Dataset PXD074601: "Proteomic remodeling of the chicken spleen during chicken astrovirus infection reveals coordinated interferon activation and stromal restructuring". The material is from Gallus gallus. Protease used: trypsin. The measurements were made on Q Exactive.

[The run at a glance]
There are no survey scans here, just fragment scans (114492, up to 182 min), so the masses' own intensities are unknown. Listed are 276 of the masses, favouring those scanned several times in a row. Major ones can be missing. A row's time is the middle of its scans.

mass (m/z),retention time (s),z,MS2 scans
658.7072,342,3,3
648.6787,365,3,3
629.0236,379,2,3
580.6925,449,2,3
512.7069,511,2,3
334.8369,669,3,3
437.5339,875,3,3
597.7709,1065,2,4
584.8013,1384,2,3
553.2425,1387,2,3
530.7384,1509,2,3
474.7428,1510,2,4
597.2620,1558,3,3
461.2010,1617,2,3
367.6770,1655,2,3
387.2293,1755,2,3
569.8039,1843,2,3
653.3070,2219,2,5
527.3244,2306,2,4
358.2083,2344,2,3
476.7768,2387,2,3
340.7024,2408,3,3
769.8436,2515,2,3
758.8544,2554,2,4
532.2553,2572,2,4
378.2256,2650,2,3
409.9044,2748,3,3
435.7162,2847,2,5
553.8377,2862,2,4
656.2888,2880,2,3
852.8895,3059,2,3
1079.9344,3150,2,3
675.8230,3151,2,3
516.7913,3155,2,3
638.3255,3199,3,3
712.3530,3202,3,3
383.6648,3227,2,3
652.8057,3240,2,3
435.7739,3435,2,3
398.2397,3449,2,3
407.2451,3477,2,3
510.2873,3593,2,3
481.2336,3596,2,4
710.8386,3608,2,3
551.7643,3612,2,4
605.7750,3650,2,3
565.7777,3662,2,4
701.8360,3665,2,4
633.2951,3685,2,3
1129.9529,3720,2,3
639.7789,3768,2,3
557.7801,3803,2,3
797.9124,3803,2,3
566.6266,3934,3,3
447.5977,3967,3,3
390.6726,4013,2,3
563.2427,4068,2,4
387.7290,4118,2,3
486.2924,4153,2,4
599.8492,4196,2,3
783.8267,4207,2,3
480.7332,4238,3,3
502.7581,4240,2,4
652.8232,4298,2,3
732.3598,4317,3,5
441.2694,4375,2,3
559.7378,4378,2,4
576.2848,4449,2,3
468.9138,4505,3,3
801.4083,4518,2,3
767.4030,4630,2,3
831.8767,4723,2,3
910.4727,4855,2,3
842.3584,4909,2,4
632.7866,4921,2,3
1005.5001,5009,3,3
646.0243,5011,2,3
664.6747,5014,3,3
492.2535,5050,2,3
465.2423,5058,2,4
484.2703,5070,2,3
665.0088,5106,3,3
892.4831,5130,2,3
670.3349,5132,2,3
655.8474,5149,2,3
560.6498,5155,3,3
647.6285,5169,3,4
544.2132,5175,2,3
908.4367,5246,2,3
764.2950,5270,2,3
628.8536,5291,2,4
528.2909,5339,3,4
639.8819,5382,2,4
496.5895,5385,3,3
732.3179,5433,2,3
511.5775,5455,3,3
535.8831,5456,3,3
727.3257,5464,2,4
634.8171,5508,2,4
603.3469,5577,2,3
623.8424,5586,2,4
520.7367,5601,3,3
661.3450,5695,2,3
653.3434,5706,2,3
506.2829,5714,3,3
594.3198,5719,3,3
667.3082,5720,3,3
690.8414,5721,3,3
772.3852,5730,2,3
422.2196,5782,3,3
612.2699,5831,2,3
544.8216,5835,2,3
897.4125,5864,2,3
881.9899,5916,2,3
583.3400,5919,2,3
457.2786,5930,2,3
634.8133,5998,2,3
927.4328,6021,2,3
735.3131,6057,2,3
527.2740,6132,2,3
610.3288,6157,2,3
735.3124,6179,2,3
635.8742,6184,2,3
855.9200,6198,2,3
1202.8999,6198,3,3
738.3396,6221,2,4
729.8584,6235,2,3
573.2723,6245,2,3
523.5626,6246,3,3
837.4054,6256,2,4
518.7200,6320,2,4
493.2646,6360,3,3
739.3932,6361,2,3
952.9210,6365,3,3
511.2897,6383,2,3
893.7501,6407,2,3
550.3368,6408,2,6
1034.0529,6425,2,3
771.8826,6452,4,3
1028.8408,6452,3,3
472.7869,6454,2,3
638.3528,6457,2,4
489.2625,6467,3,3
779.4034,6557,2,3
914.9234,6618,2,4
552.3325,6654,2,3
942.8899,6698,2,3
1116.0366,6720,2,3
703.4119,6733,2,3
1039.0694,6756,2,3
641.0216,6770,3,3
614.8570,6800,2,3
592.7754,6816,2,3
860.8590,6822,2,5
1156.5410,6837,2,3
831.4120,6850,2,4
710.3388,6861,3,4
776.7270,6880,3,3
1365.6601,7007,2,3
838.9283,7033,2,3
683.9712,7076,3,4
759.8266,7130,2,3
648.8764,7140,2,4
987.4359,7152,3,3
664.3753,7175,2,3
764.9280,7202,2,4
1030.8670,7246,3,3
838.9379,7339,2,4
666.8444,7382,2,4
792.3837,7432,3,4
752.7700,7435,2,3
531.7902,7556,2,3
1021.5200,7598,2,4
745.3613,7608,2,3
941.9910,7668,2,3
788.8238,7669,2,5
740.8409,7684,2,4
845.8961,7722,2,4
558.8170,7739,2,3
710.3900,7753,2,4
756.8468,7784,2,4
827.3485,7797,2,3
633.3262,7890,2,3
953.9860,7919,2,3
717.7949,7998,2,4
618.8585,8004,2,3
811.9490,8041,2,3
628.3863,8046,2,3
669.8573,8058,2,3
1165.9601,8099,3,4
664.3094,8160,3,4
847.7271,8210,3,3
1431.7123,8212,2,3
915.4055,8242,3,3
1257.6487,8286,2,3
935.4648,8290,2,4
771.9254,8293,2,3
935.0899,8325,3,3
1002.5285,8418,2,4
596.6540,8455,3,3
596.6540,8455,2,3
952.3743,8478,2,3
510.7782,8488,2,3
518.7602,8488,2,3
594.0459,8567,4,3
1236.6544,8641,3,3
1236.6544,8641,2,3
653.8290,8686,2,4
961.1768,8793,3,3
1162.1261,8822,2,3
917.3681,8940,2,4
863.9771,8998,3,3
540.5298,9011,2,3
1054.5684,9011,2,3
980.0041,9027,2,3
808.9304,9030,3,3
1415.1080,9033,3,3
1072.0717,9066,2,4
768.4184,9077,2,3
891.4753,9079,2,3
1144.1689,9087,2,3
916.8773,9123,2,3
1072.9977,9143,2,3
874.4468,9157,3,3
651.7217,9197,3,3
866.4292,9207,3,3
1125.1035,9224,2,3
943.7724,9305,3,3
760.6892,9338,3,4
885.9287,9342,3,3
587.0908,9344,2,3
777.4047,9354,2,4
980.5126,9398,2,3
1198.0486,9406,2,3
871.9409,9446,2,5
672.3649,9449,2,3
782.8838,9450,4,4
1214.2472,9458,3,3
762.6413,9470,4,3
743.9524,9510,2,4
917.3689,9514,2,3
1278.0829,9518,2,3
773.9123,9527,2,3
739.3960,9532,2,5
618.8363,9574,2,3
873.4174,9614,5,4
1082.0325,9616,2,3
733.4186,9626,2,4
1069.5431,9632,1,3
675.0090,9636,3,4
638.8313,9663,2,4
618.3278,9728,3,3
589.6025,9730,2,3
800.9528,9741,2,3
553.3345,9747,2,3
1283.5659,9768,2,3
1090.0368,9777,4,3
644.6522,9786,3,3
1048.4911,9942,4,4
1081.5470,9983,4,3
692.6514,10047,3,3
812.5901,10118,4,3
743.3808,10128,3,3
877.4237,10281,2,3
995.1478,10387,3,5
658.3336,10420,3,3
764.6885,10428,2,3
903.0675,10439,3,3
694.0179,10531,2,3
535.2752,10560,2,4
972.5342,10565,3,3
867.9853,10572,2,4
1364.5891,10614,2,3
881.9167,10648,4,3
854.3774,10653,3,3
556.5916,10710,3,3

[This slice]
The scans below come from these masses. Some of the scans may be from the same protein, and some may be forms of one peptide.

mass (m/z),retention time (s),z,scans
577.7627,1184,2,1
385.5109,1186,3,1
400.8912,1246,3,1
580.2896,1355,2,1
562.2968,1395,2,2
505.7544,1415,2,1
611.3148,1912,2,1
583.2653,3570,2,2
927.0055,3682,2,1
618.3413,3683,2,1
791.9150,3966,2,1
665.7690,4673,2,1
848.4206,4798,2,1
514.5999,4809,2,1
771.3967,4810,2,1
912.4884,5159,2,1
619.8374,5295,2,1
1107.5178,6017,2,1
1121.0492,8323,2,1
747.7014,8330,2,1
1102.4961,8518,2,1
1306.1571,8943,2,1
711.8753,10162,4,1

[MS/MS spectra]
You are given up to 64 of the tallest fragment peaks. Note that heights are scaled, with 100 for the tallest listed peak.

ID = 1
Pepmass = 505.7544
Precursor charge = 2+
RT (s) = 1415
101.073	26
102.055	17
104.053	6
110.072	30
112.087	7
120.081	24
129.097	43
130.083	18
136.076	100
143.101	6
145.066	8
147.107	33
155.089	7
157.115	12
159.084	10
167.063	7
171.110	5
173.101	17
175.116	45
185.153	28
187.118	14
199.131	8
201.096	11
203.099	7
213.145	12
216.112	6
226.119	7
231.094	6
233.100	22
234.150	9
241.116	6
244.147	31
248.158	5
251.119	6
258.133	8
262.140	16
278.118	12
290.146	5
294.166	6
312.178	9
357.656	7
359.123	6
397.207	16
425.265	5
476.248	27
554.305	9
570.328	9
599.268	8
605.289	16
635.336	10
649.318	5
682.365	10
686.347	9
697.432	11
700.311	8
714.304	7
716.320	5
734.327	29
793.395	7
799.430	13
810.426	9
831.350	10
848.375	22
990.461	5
Ranking:
- AEQQEIHR [0.95]
From: Desmoplakin spectrin-like domain-containing protein (LOC107050955, A0A8V0Y0I0)
Ion assignments:
mz,ion
175.116,y1
110.072,immonium H
102.055,immonium E
397.207,y6-17^2+
682.365,y5
810.426,y6
554.305,y4
312.178,y2
793.395,y6-17
112.087,immonium R-17
294.166,y2-18
425.265,y3

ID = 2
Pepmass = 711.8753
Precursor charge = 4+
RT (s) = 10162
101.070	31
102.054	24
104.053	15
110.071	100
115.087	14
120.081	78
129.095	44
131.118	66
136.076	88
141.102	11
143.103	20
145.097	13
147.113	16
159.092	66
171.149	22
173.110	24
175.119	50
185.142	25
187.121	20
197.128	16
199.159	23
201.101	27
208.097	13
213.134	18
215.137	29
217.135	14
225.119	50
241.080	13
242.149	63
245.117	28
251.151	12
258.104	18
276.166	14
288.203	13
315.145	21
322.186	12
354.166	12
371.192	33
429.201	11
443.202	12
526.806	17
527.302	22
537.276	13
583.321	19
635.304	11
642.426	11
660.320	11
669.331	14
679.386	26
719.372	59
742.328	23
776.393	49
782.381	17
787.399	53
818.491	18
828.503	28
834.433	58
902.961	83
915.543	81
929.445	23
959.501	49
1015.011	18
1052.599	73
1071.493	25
Ranking:
- LQELWQQLHGDMQALHSWQLLLR as its M+1 isotope [0.98]
From: Desmoplakin spectrin-like domain-containing protein (LOC107050955, A0A8V0Y0I0)
Ion assignments:
mz,ion
110.071,immonium H
902.961,y15^2+
915.543,y7
1052.599,y8
159.092,immonium W
242.149,b2
834.433,y14^2+
787.399,y19^3+
175.119,y1
959.501,y16^2+
371.192,b3
101.070,immonium Q
828.503,y6
102.054,immonium E
315.145,internal-WQ
1015.011,y17-17^2+
526.806,y8^2+
104.053,immonium M
288.203,y2
354.166,b3-17
251.151,internal-LH
322.186,internal-ALH
443.202,internal-WQQ
642.426,y5

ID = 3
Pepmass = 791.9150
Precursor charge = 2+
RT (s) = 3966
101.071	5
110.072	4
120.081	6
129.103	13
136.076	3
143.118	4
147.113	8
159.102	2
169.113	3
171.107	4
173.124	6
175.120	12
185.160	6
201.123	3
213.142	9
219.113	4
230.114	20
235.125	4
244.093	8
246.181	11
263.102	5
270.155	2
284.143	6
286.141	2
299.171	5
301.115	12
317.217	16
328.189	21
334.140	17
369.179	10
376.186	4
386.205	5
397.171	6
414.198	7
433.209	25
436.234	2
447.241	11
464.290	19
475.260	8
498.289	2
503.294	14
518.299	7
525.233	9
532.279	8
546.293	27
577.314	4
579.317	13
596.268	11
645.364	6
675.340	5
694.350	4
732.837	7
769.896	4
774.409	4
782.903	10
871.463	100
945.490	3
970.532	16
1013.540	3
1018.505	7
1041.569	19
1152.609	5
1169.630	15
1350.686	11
Ranking:
- QDGIQAVPVGDSAAVR [0.99]
From: Desmoplakin spectrin-like domain-containing protein (LOC107050955, A0A8V0Y0I0)
Ion assignments:
mz,ion
871.463,y9
230.114,internal-SAA
1041.569,y11
970.532,y10
1169.630,y12
503.294,y5
175.120,y1
301.115,b3
596.268,b6-17
369.179,internal-PVGD
782.903,p-18^2+
525.233,b5-17
244.093,b2
414.198,b4
397.171,b4-17
299.171,internal-GIQ
101.071,a1
386.205,a4
675.340,y7
1152.609,y12-17
694.350,b7-18
774.409,y8
286.141,internal-DGI
436.234,y9^2+

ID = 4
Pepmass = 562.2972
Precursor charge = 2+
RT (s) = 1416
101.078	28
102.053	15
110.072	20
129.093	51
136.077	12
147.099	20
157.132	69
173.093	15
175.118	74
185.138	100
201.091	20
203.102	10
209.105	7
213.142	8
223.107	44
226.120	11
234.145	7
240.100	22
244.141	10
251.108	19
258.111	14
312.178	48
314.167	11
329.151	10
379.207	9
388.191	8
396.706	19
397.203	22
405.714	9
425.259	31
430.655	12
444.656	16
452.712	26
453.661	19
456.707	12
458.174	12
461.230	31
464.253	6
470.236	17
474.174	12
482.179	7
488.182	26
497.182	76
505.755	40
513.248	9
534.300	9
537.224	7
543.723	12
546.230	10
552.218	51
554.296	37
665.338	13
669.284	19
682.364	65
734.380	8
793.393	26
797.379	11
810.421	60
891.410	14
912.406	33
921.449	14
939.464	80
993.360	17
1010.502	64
Relative to scan 1, this peptide measures about 113.09 Da heavier. Shared peaks include that scan's y1, y2, y3, y5 and y6.
Ranking:
- IAEQQEIHR [0.99]
From: Desmoplakin spectrin-like domain-containing protein (LOC107050955, A0A8V0Y0I0)
Ion assignments:
mz,ion
939.464,y7
175.118,y1
157.132,a2
682.364,y5
1010.502,y8
810.421,y6
312.178,y2
505.755,y8^2+
461.230,y7-18^2+
425.259,y3
793.393,y6-17
240.100,internal-EQ-18
397.203,y6-17^2+
110.072,immonium H
396.706,y6-18^2+
470.236,y7^2+
102.053,immonium E
258.111,internal-EQ
921.449,y7-18
665.338,y5-17
314.167,b3
405.714,y6^2+

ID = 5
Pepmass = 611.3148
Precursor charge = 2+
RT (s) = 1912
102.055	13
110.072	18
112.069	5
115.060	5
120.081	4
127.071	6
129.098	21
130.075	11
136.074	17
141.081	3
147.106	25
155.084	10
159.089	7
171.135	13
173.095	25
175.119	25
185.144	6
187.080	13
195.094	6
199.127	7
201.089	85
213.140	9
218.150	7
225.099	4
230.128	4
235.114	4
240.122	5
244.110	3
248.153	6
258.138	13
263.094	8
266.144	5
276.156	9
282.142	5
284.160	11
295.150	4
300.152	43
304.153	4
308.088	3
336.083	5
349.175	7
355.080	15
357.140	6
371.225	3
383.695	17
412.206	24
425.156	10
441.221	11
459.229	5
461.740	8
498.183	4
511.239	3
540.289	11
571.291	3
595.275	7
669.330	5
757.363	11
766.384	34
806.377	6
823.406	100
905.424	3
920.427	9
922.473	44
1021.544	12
Ranking:
- AEVVGPEVHER [0.99]
From: Desmoplakin spectrin-like domain-containing protein (LOC107050955, A0A8V0Y0I0)
Ion assignments:
mz,ion
823.406,y7
201.089,b2
922.473,y8
300.152,b3
766.384,y6
173.095,a2
175.119,y1
412.206,y7^2+
110.072,immonium H
383.695,y6^2+
102.055,immonium E
1021.544,y9
540.289,y4
441.221,y3
461.740,y8^2+
806.377,y7-17
669.330,y5
282.142,b3-18

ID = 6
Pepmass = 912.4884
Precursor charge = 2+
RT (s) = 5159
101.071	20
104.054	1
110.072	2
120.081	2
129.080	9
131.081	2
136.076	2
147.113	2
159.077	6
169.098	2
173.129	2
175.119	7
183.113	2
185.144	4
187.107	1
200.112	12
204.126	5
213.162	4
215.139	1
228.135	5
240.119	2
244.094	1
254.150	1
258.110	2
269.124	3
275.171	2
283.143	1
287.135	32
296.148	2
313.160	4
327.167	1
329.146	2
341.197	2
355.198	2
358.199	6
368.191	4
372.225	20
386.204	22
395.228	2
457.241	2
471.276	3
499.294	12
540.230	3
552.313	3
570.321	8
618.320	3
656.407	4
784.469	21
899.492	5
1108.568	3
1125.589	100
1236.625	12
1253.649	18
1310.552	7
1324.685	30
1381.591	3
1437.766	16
Ranking:
- SAQVLAQPEDGASAPLLR as its M+1 isotope [0.99]
From: Desmoplakin spectrin-like domain-containing protein (LOC107050955, A0A8V0Y0I0)
Ion assignments:
mz,ion
1125.589,y11
287.135,b3
1324.685,y13
386.204,b4
784.469,y8
101.071,immonium Q
1253.649,y12
1437.766,y14
1236.625,y12-17
570.321,b6
175.119,y1
159.077,b2
899.492,y9
228.135,internal-QV
368.191,b4-18
656.407,y6
1108.568,y11-17
552.313,b6-18
269.124,b3-18
618.320,y12-18^2+
169.098,internal-AP
131.081,a2
327.167,internal-ASAP
244.094,internal-DGA

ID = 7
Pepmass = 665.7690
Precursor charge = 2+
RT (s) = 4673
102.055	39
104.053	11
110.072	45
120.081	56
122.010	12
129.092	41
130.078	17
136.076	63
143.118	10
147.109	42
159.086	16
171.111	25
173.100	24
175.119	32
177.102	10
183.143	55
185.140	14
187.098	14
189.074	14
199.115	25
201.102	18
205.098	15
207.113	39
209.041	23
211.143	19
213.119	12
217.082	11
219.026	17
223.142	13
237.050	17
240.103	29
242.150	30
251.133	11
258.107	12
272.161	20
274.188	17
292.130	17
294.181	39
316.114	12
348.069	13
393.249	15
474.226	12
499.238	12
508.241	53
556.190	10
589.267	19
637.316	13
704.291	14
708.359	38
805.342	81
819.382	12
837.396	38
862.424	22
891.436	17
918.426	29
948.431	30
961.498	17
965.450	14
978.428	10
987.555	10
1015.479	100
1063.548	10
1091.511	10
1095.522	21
Ranking:
- C(+45.99)SEQEAEDVFK [0.99]
From: Desmoplakin spectrin-like domain-containing protein (LOC107050955, A0A8V0Y0I0)
Ion assignments:
mz,ion
120.081,immonium F
294.181,y2
102.055,immonium E
708.359,y6
837.396,y7
948.431,y8-17
209.041,a2
219.026,b2-18
393.249,y3
965.450,y8
637.316,y5
348.069,b3-18
122.010,a1
819.382,y7-18
474.226,y8-18^2+
316.114,internal-AED

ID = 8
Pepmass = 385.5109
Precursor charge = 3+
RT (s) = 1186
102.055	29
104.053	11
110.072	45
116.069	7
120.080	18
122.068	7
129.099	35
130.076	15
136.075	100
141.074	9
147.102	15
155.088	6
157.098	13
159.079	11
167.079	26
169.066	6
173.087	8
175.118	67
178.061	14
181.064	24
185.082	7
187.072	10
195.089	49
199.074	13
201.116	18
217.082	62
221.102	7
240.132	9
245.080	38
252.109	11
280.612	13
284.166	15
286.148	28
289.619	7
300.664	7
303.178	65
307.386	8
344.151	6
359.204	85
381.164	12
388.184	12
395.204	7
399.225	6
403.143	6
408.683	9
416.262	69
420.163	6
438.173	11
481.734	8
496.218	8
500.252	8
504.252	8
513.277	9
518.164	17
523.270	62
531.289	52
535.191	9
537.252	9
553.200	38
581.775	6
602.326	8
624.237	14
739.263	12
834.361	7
Ranking:
- GHGEGDADLQR [0.99]
From: Desmoplakin spectrin-like domain-containing protein (LOC107050955, A0A8V0Y0I0)
Ion assignments:
mz,ion
416.262,y3
175.118,y1
303.178,y2
531.289,y4
195.089,b2
110.072,immonium H
553.200,b6
102.055,immonium E
286.148,y2-17
624.237,b7
739.263,b8
438.173,b5
252.109,b3
535.191,b6-18
513.277,y4-18
602.326,y5
420.163,b5-18

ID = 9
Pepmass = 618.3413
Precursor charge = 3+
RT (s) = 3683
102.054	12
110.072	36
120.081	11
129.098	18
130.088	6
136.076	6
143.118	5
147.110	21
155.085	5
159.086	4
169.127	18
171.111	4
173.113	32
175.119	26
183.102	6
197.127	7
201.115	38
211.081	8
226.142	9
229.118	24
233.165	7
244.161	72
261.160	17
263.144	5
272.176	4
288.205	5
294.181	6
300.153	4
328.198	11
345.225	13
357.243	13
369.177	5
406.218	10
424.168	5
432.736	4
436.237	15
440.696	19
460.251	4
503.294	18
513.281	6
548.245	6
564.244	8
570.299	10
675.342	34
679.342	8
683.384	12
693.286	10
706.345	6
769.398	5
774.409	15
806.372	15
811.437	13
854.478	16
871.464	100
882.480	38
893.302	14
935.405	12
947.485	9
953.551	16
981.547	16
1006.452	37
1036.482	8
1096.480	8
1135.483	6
Ranking:
- LRQDGIQAVPVGDSAAVR as its M+1 isotope [0.99]
From: Desmoplakin spectrin-like domain-containing protein (LOC107050955, A0A8V0Y0I0)
Ion assignments:
mz,ion
871.464,y9
882.480,b8
675.342,y7
175.119,y1
503.294,y5
981.547,b9
953.551,a9
436.237,y9^2+
774.409,y8
811.437,b7
345.225,y3
683.384,b6
328.198,y3-17
570.299,b5
513.281,b4
369.177,internal-PVGD
432.736,b8-18^2+

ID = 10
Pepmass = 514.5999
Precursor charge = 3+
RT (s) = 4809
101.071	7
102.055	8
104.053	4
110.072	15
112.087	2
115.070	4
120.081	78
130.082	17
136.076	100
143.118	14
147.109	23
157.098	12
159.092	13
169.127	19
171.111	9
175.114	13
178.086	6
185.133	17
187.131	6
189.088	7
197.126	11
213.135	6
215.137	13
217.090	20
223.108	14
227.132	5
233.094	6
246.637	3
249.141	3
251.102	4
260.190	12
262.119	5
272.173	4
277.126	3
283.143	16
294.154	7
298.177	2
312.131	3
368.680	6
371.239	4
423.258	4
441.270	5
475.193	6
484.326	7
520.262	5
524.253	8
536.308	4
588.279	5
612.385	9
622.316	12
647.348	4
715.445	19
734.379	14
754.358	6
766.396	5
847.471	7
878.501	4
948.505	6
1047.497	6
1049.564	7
Ranking:
- YSELTTLSSHYIK [0.99]
From: Desmoplakin spectrin-like domain-containing protein (LOC107050955, A0A8V0Y0I0)
Ion assignments:
mz,ion
136.076,immonium Y
110.072,immonium H
734.379,y6
223.108,a2
102.055,immonium E
1049.564,y9
847.471,y7
233.094,b2-18
948.505,y8
475.193,internal-SSHY
251.102,b2
423.258,y3
647.348,y5
312.131,internal-SSH

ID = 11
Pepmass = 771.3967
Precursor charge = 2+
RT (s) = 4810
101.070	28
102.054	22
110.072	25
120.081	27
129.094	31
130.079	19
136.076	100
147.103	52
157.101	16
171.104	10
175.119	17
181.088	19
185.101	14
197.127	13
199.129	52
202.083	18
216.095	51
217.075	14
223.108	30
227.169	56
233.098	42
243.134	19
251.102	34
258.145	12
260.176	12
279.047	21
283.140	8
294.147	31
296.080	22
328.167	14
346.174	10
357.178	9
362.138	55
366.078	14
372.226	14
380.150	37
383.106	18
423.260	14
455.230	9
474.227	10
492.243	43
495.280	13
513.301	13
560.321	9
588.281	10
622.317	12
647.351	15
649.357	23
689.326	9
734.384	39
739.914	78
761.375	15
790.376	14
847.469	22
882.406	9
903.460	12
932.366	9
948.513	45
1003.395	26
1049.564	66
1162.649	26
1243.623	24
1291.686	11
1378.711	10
Same neutral mass as scan 10, in a different charge state and at about the same time. The peaks in common include scan 10's b2, y3, y5, y6, y7, y8 and y9.
Ranking:
- YSELTTLSSHYIK [0.99]
From: Desmoplakin spectrin-like domain-containing protein (LOC107050955, A0A8V0Y0I0)
Ion assignments:
mz,ion
136.076,immonium Y
1049.564,y9
362.138,b3-18
948.513,y8
734.384,y6
380.150,b3
251.102,b2
223.108,a2
1162.649,y10
110.072,immonium H
847.469,y7
102.054,immonium E
647.351,y5
423.260,y3
1291.686,y11
1378.711,y12
560.321,y4

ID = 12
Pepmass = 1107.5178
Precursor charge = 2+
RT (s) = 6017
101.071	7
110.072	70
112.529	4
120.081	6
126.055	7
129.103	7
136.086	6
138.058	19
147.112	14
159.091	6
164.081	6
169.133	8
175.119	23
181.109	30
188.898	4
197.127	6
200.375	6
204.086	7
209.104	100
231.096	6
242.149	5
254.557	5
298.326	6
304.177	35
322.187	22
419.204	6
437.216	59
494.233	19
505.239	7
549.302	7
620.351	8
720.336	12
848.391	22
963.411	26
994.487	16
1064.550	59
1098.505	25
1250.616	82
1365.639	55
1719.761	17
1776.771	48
Ranking:
- HALDGPEQN(+0.98)GEPEFAFQGIR as its M+1 isotope [0.90]
From: Desmoplakin spectrin-like domain-containing protein (LOC107050955, A0A8V0Y0I0)
Ion assignments:
mz,ion
209.104,b2
1250.616,y11
110.072,immonium H
1064.550,y9
437.216,b4
1365.639,y12
304.177,b3-18
181.109,a2
963.411,b9
1098.505,p-17^2+
175.119,y1
322.187,b3
848.391,b8
494.233,b5
720.336,b7
620.351,y5
101.071,immonium Q
120.081,immonium F
419.204,b4-18

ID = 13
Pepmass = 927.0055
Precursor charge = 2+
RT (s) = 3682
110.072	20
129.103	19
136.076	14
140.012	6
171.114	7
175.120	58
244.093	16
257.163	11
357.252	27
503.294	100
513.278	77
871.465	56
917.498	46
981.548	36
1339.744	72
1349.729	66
Ranking:
- LRQDGIQAVPVGDSAAVR as its M+1 isotope [0.60]
From: Desmoplakin spectrin-like domain-containing protein (LOC107050955, A0A8V0Y0I0), if the peptide is right
Ion assignments:
mz,ion
503.294,y5
513.278,b4
1339.744,y14
1349.729,b13
175.120,y1
871.465,y9
917.498,p-18^2+
981.548,b9
244.093,internal-QD
257.163,y2-17
171.114,internal-GI

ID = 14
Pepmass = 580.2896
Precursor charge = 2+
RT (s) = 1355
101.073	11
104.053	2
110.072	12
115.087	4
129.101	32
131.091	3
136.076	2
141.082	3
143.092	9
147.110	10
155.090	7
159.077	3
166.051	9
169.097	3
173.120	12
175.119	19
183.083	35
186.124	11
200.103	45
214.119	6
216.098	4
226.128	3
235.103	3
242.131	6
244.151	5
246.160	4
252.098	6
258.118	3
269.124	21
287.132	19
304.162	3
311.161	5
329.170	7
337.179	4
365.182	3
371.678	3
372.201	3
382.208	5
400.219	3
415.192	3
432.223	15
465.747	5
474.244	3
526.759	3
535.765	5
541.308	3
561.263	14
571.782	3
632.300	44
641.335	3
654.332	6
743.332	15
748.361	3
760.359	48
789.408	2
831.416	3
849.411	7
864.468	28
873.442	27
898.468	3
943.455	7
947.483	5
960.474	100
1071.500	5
Ranking:
- AQSLQAEQER [0.99]
From: Desmoplakin spectrin-like domain-containing protein (LOC107050955, A0A8V0Y0I0)
Ion assignments:
mz,ion
960.474,y8
760.359,y6
200.103,b2
632.300,y5
873.442,y7
269.124,b3-18
175.119,y1
287.132,b3
743.332,y6-17
432.223,y3
561.263,y4
943.455,y8-17
535.765,y9-18^2+
382.208,b4-18
1071.500,y9-17
216.098,internal-QS
304.162,y2
415.192,y3-17
400.219,b4
371.678,y6-18^2+

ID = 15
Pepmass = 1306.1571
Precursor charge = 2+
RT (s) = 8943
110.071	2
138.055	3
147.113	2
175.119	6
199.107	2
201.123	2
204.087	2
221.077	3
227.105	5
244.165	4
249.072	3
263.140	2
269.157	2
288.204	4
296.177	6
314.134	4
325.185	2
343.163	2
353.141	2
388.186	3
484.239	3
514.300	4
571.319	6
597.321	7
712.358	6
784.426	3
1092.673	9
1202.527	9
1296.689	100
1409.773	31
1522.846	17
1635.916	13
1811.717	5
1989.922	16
Ranking:
- C(+45.99)VEDPESGLLLLPLSSQAAAGPELR [0.90]
From: Desmoplakin spectrin-like domain-containing protein (LOC107050955, A0A8V0Y0I0)
Ion assignments:
mz,ion
1296.689,y13
1409.773,y14
1522.846,y15
1635.916,y16
1202.527,b11
597.321,internal-PESGLL
571.319,y5
175.119,y1
227.105,internal-PE
314.134,internal-PES
288.204,y2
514.300,y4
784.426,y8
484.239,internal-PESGL
249.072,b2
221.077,a2
201.123,internal-LS
199.107,internal-PE-28

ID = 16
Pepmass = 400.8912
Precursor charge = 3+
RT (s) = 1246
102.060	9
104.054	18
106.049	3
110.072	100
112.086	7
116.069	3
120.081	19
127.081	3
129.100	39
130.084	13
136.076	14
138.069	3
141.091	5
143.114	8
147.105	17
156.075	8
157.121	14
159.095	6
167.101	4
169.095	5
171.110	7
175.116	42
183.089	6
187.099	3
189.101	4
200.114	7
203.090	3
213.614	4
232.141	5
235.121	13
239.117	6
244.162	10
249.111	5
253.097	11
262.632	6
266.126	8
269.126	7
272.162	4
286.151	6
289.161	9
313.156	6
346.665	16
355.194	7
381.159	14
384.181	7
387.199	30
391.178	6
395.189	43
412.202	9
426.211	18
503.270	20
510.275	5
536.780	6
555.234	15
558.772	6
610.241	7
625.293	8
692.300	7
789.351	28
Ranking:
- KGLIPHEHGGR [0.99]
From: Desmoplakin spectrin-like domain-containing protein (LOC107050955, A0A8V0Y0I0)
Ion assignments:
mz,ion
110.072,immonium H
395.189,y7^2+
175.116,y1
346.665,y6^2+
289.161,y3
112.086,immonium R-17
269.126,y5-18^2+
536.780,y10^2+
169.095,b2-17
232.141,y2
213.614,y4^2+

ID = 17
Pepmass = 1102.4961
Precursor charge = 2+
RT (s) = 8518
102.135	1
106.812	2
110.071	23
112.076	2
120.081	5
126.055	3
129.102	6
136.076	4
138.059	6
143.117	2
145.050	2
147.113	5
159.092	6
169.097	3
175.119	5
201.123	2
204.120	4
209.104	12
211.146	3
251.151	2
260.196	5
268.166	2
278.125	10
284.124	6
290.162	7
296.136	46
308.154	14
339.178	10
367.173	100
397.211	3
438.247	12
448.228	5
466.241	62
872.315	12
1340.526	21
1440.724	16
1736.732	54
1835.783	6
Ranking:
- SAHAVPADLPELEGC(+45.99)C(+45.99)QELK as its M+2 isotope [0.90]
From: Desmoplakin spectrin-like domain-containing protein (LOC107050955, A0A8V0Y0I0)
Ion assignments:
mz,ion
367.173,b4
466.241,b5
1736.732,y15
296.136,b3
110.071,immonium H
1340.526,y11
438.247,a5
209.104,internal-AH
872.315,y7
278.125,b3-18
339.178,a4
1835.783,y16
129.102,y1-18
284.124,internal-PAD
147.113,y1
448.228,b5-18
260.196,y2
211.146,internal-LP
169.097,internal-PA
397.211,internal-PADL
268.166,internal-AVP

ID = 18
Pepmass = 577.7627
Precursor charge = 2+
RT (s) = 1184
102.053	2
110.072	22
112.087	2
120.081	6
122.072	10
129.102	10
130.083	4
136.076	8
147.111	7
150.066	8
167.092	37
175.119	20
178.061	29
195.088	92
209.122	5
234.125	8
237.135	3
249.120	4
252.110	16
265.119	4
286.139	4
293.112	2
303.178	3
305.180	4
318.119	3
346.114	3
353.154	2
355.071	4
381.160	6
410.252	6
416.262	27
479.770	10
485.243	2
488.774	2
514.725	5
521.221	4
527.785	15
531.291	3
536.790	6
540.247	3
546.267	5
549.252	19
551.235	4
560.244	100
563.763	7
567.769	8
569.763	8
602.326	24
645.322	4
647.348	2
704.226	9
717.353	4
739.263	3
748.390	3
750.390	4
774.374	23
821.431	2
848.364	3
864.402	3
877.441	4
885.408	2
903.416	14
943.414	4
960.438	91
The same neutral mass as scan 8, at another charge and at about the same time. The peaks in common include that scan's b2, b3, b8, y1, y2, y3, y4 and y5.
Ranking:
- GHGEGDADLQR [0.99]
From: Desmoplakin spectrin-like domain-containing protein (LOC107050955, A0A8V0Y0I0)
Ion assignments:
mz,ion
195.088,b2
960.438,y9
167.092,a2
416.262,y3
602.326,y5
774.374,y7
110.072,immonium H
175.119,y1
549.252,y10^2+
252.110,b3
903.416,y8
717.353,y6
943.414,y9-17
739.263,b8
540.247,y10-18^2+
531.291,y4
303.178,y2
112.087,immonium R-17
885.408,y8-18

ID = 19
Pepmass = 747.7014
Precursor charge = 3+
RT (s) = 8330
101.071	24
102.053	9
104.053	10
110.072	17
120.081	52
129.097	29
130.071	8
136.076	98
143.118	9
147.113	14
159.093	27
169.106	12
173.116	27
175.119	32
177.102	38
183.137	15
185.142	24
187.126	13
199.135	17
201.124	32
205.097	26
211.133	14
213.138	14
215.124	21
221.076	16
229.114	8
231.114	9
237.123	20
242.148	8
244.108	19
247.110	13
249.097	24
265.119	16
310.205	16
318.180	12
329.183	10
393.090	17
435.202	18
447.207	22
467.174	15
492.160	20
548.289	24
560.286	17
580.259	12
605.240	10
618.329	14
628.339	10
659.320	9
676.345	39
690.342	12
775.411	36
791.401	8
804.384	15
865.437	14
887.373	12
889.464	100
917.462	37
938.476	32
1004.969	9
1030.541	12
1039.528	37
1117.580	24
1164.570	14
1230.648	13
Ranking:
- GFLDPNTQESLTYVQLMER [0.99]
From: Desmoplakin spectrin-like domain-containing protein (LOC107050955, A0A8V0Y0I0)
Ion assignments:
mz,ion
136.076,immonium Y
120.081,immonium F
676.345,y5
177.102,a2
1039.528,y8
775.411,y6
938.476,y7
175.119,y1
205.097,b2
101.071,immonium Q
548.289,y4
435.202,y3
318.180,b3
104.053,immonium M
659.320,y5-17

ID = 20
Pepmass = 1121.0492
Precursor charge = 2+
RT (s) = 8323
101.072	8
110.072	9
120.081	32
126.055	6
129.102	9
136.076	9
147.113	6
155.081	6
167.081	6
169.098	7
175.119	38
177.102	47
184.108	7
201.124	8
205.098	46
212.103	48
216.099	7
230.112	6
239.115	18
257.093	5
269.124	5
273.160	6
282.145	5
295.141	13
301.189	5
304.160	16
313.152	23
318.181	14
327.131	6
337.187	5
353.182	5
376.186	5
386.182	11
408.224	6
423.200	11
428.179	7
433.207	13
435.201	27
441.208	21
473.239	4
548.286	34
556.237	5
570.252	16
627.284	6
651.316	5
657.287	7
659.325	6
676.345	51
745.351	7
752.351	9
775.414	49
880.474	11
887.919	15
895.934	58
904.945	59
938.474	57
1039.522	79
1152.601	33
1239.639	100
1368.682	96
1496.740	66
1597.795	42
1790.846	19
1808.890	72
Same neutral mass as scan 19, at another charge and at about the same time. Shared peaks include that scan's b3, y1, y3, y4, y5, y6, y7 and y8.
Ranking:
- GFLDPNTQESLTYVQLMER [0.99]
From: Desmoplakin spectrin-like domain-containing protein (LOC107050955, A0A8V0Y0I0)
Ion assignments:
mz,ion
1239.639,y10
1368.682,y11
1039.522,y8
1808.890,y15
1496.740,y12
904.945,y15^2+
895.934,y15-18^2+
938.474,y7
676.345,y5
775.414,y6
212.103,internal-PN
177.102,a2
205.098,b2
1597.795,y13
175.119,y1
548.286,y4
1152.601,y9
120.081,immonium F
435.201,y3
313.152,internal-PNT
441.208,internal-PNTQ
570.252,internal-PNTQE
304.160,y2
318.181,b3
295.141,internal-PNT-18
433.207,b4
136.076,immonium Y
201.124,internal-SL
101.072,immonium Q
745.351,b7
428.179,internal-DPNT
657.287,internal-PNTQES
216.099,internal-NT
184.108,internal-PN-28
230.112,internal-TQ
659.325,y5-17
627.284,b6-17
327.131,internal-DPN
376.186,internal-FLD
473.239,internal-FLDP

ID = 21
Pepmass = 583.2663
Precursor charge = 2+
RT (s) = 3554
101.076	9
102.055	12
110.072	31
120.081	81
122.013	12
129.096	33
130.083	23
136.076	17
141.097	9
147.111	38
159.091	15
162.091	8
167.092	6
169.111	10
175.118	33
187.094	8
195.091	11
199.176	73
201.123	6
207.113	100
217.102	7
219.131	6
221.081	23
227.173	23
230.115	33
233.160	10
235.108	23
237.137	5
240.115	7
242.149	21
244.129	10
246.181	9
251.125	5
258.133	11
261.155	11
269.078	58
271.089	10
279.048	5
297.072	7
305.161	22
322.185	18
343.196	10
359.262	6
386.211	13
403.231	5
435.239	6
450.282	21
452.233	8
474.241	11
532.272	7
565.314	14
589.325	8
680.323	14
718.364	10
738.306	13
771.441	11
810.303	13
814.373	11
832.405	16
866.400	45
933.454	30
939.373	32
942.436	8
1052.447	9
Ranking:
- LLEEC(+45.99)EQQK [0.90]
From: Desmoplakin spectrin-like domain-containing protein (LOC107050955, A0A8V0Y0I0)
Ion assignments:
mz,ion
147.111,y1
939.373,y7
227.173,b2
810.303,y6
102.055,immonium E
1052.447,y8
532.272,y4
403.231,y3

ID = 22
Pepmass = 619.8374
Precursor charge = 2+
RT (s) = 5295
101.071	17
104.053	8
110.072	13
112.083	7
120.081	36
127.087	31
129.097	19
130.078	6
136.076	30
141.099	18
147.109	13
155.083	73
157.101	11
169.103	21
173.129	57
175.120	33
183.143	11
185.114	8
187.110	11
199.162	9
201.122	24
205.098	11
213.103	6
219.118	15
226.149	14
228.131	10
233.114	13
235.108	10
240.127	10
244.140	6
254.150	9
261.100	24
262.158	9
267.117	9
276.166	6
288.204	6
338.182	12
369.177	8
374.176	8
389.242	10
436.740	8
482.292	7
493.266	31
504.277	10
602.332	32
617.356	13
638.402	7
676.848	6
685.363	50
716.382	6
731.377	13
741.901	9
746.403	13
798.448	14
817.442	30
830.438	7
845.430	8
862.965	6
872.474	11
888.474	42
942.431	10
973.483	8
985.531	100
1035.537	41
Ranking:
- GPVPAAELLESR [0.90]
From: Desmoplakin spectrin-like domain-containing protein (LOC107050955, A0A8V0Y0I0)
Ion assignments:
mz,ion
985.531,y9
155.083,b2
888.474,y8
175.120,y1
493.266,y9^2+
127.087,a2
817.442,y7
617.356,y5
746.403,y6
504.277,y4
254.150,b3
369.177,internal-PAAE
244.140,y2-18

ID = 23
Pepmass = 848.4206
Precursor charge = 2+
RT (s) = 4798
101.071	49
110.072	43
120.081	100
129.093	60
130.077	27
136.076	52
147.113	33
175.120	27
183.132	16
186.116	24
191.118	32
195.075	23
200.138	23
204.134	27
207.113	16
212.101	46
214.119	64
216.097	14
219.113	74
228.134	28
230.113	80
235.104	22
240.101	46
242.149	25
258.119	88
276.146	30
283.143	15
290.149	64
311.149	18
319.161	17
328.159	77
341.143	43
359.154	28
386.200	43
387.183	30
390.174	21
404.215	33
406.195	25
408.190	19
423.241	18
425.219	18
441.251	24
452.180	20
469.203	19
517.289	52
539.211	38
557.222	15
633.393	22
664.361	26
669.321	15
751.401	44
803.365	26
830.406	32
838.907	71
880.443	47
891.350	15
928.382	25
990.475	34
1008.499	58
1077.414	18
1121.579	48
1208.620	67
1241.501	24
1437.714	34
Ranking:
- QETQSLQESFLQEK as its M+1 isotope [0.99]
From: Desmoplakin spectrin-like domain-containing protein (LOC107050955, A0A8V0Y0I0)
Ion assignments:
mz,ion
120.081,immonium F
230.113,a2
838.907,p-18^2+
1208.620,y10
1008.499,y8
517.289,y4
101.071,a1
1121.579,y9
880.443,y7
240.101,b2-18
751.401,y6
386.200,y3-18
341.143,b3-18
1437.714,y12
990.475,y8-18
147.113,y1
404.215,y3
387.183,y3-17
359.154,b3
664.361,y5
242.149,internal-LQ
469.203,b4-18
557.222,b5-17
669.321,b6-18
216.097,internal-QS

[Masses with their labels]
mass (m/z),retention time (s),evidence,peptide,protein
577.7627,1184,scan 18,GHGEGDADLQR,Desmoplakin spectrin-like domain-containing protein (A0A8V0Y0I0)
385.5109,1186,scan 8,GHGEGDADLQR,Desmoplakin spectrin-like domain-containing protein (A0A8V0Y0I0)
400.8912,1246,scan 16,KGLIPHEHGGR,Desmoplakin spectrin-like domain-containing protein (A0A8V0Y0I0)
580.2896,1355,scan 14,AQSLQAEQER,Desmoplakin spectrin-like domain-containing protein (A0A8V0Y0I0)
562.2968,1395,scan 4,IAEQQEIHR,Desmoplakin spectrin-like domain-containing protein (A0A8V0Y0I0)
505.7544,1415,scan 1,AEQQEIHR,Desmoplakin spectrin-like domain-containing protein (A0A8V0Y0I0)
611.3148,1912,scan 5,AEVVGPEVHER,Desmoplakin spectrin-like domain-containing protein (A0A8V0Y0I0)
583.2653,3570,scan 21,LLEEC(+45.99)EQQK,Desmoplakin spectrin-like domain-containing protein (A0A8V0Y0I0)
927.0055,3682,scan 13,LRQDGIQAVPVGDSAAVR as its M+1 isotope (uncertain),"Desmoplakin spectrin-like domain-containing protein (A0A8V0Y0I0), if the peptide is right"
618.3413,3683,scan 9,LRQDGIQAVPVGDSAAVR as its M+1 isotope,Desmoplakin spectrin-like domain-containing protein (A0A8V0Y0I0)
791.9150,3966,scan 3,QDGIQAVPVGDSAAVR,Desmoplakin spectrin-like domain-containing protein (A0A8V0Y0I0)
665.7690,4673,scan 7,C(+45.99)SEQEAEDVFK,Desmoplakin spectrin-like domain-containing protein (A0A8V0Y0I0)
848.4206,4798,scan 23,QETQSLQESFLQEK as its M+1 isotope,Desmoplakin spectrin-like domain-containing protein (A0A8V0Y0I0)
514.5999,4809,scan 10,YSELTTLSSHYIK,Desmoplakin spectrin-like domain-containing protein (A0A8V0Y0I0)
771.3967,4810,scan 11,YSELTTLSSHYIK,Desmoplakin spectrin-like domain-containing protein (A0A8V0Y0I0)
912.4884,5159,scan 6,SAQVLAQPEDGASAPLLR as its M+1 isotope,Desmoplakin spectrin-like domain-containing protein (A0A8V0Y0I0)
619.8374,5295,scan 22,GPVPAAELLESR,Desmoplakin spectrin-like domain-containing protein (A0A8V0Y0I0)
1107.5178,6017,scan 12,HALDGPEQN(+0.98)GEPEFAFQGIR as its M+1 isotope,Desmoplakin spectrin-like domain-containing protein (A0A8V0Y0I0)
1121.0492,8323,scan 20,GFLDPNTQESLTYVQLMER,Desmoplakin spectrin-like domain-containing protein (A0A8V0Y0I0)
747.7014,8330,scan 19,GFLDPNTQESLTYVQLMER,Desmoplakin spectrin-like domain-containing protein (A0A8V0Y0I0)
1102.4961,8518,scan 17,SAHAVPADLPELEGC(+45.99)C(+45.99)QELK as its M+2 isotope,Desmoplakin spectrin-like domain-containing protein (A0A8V0Y0I0)
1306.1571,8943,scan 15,C(+45.99)VEDPESGLLLLPLSSQAAAGPELR,Desmoplakin spectrin-like domain-containing protein (A0A8V0Y0I0)
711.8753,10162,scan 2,LQELWQQLHGDMQALHSWQLLLR as its M+1 isotope,Desmoplakin spectrin-like domain-containing protein (A0A8V0Y0I0)

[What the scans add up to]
- Scans 1, 2, 3, 4, 5, 6, 7, 8, 9, 10, 11, 12, 14, 15, 16, 17, 18, 19, 20, 21, 22 and 23: 19 peptides of Desmoplakin spectrin-like domain-containing protein (LOC107050955, A0A8V0Y0I0). These scans cover residues 62-84, 206-214, 230-247, 297-316, 349-359, 411-428, 436-444, 505-517, 539-552, 580-589, 688-707, 851-861, 909-963, 1036-1047 and 1141-1151 of its 2615 residues. Scan 13 may belong here too.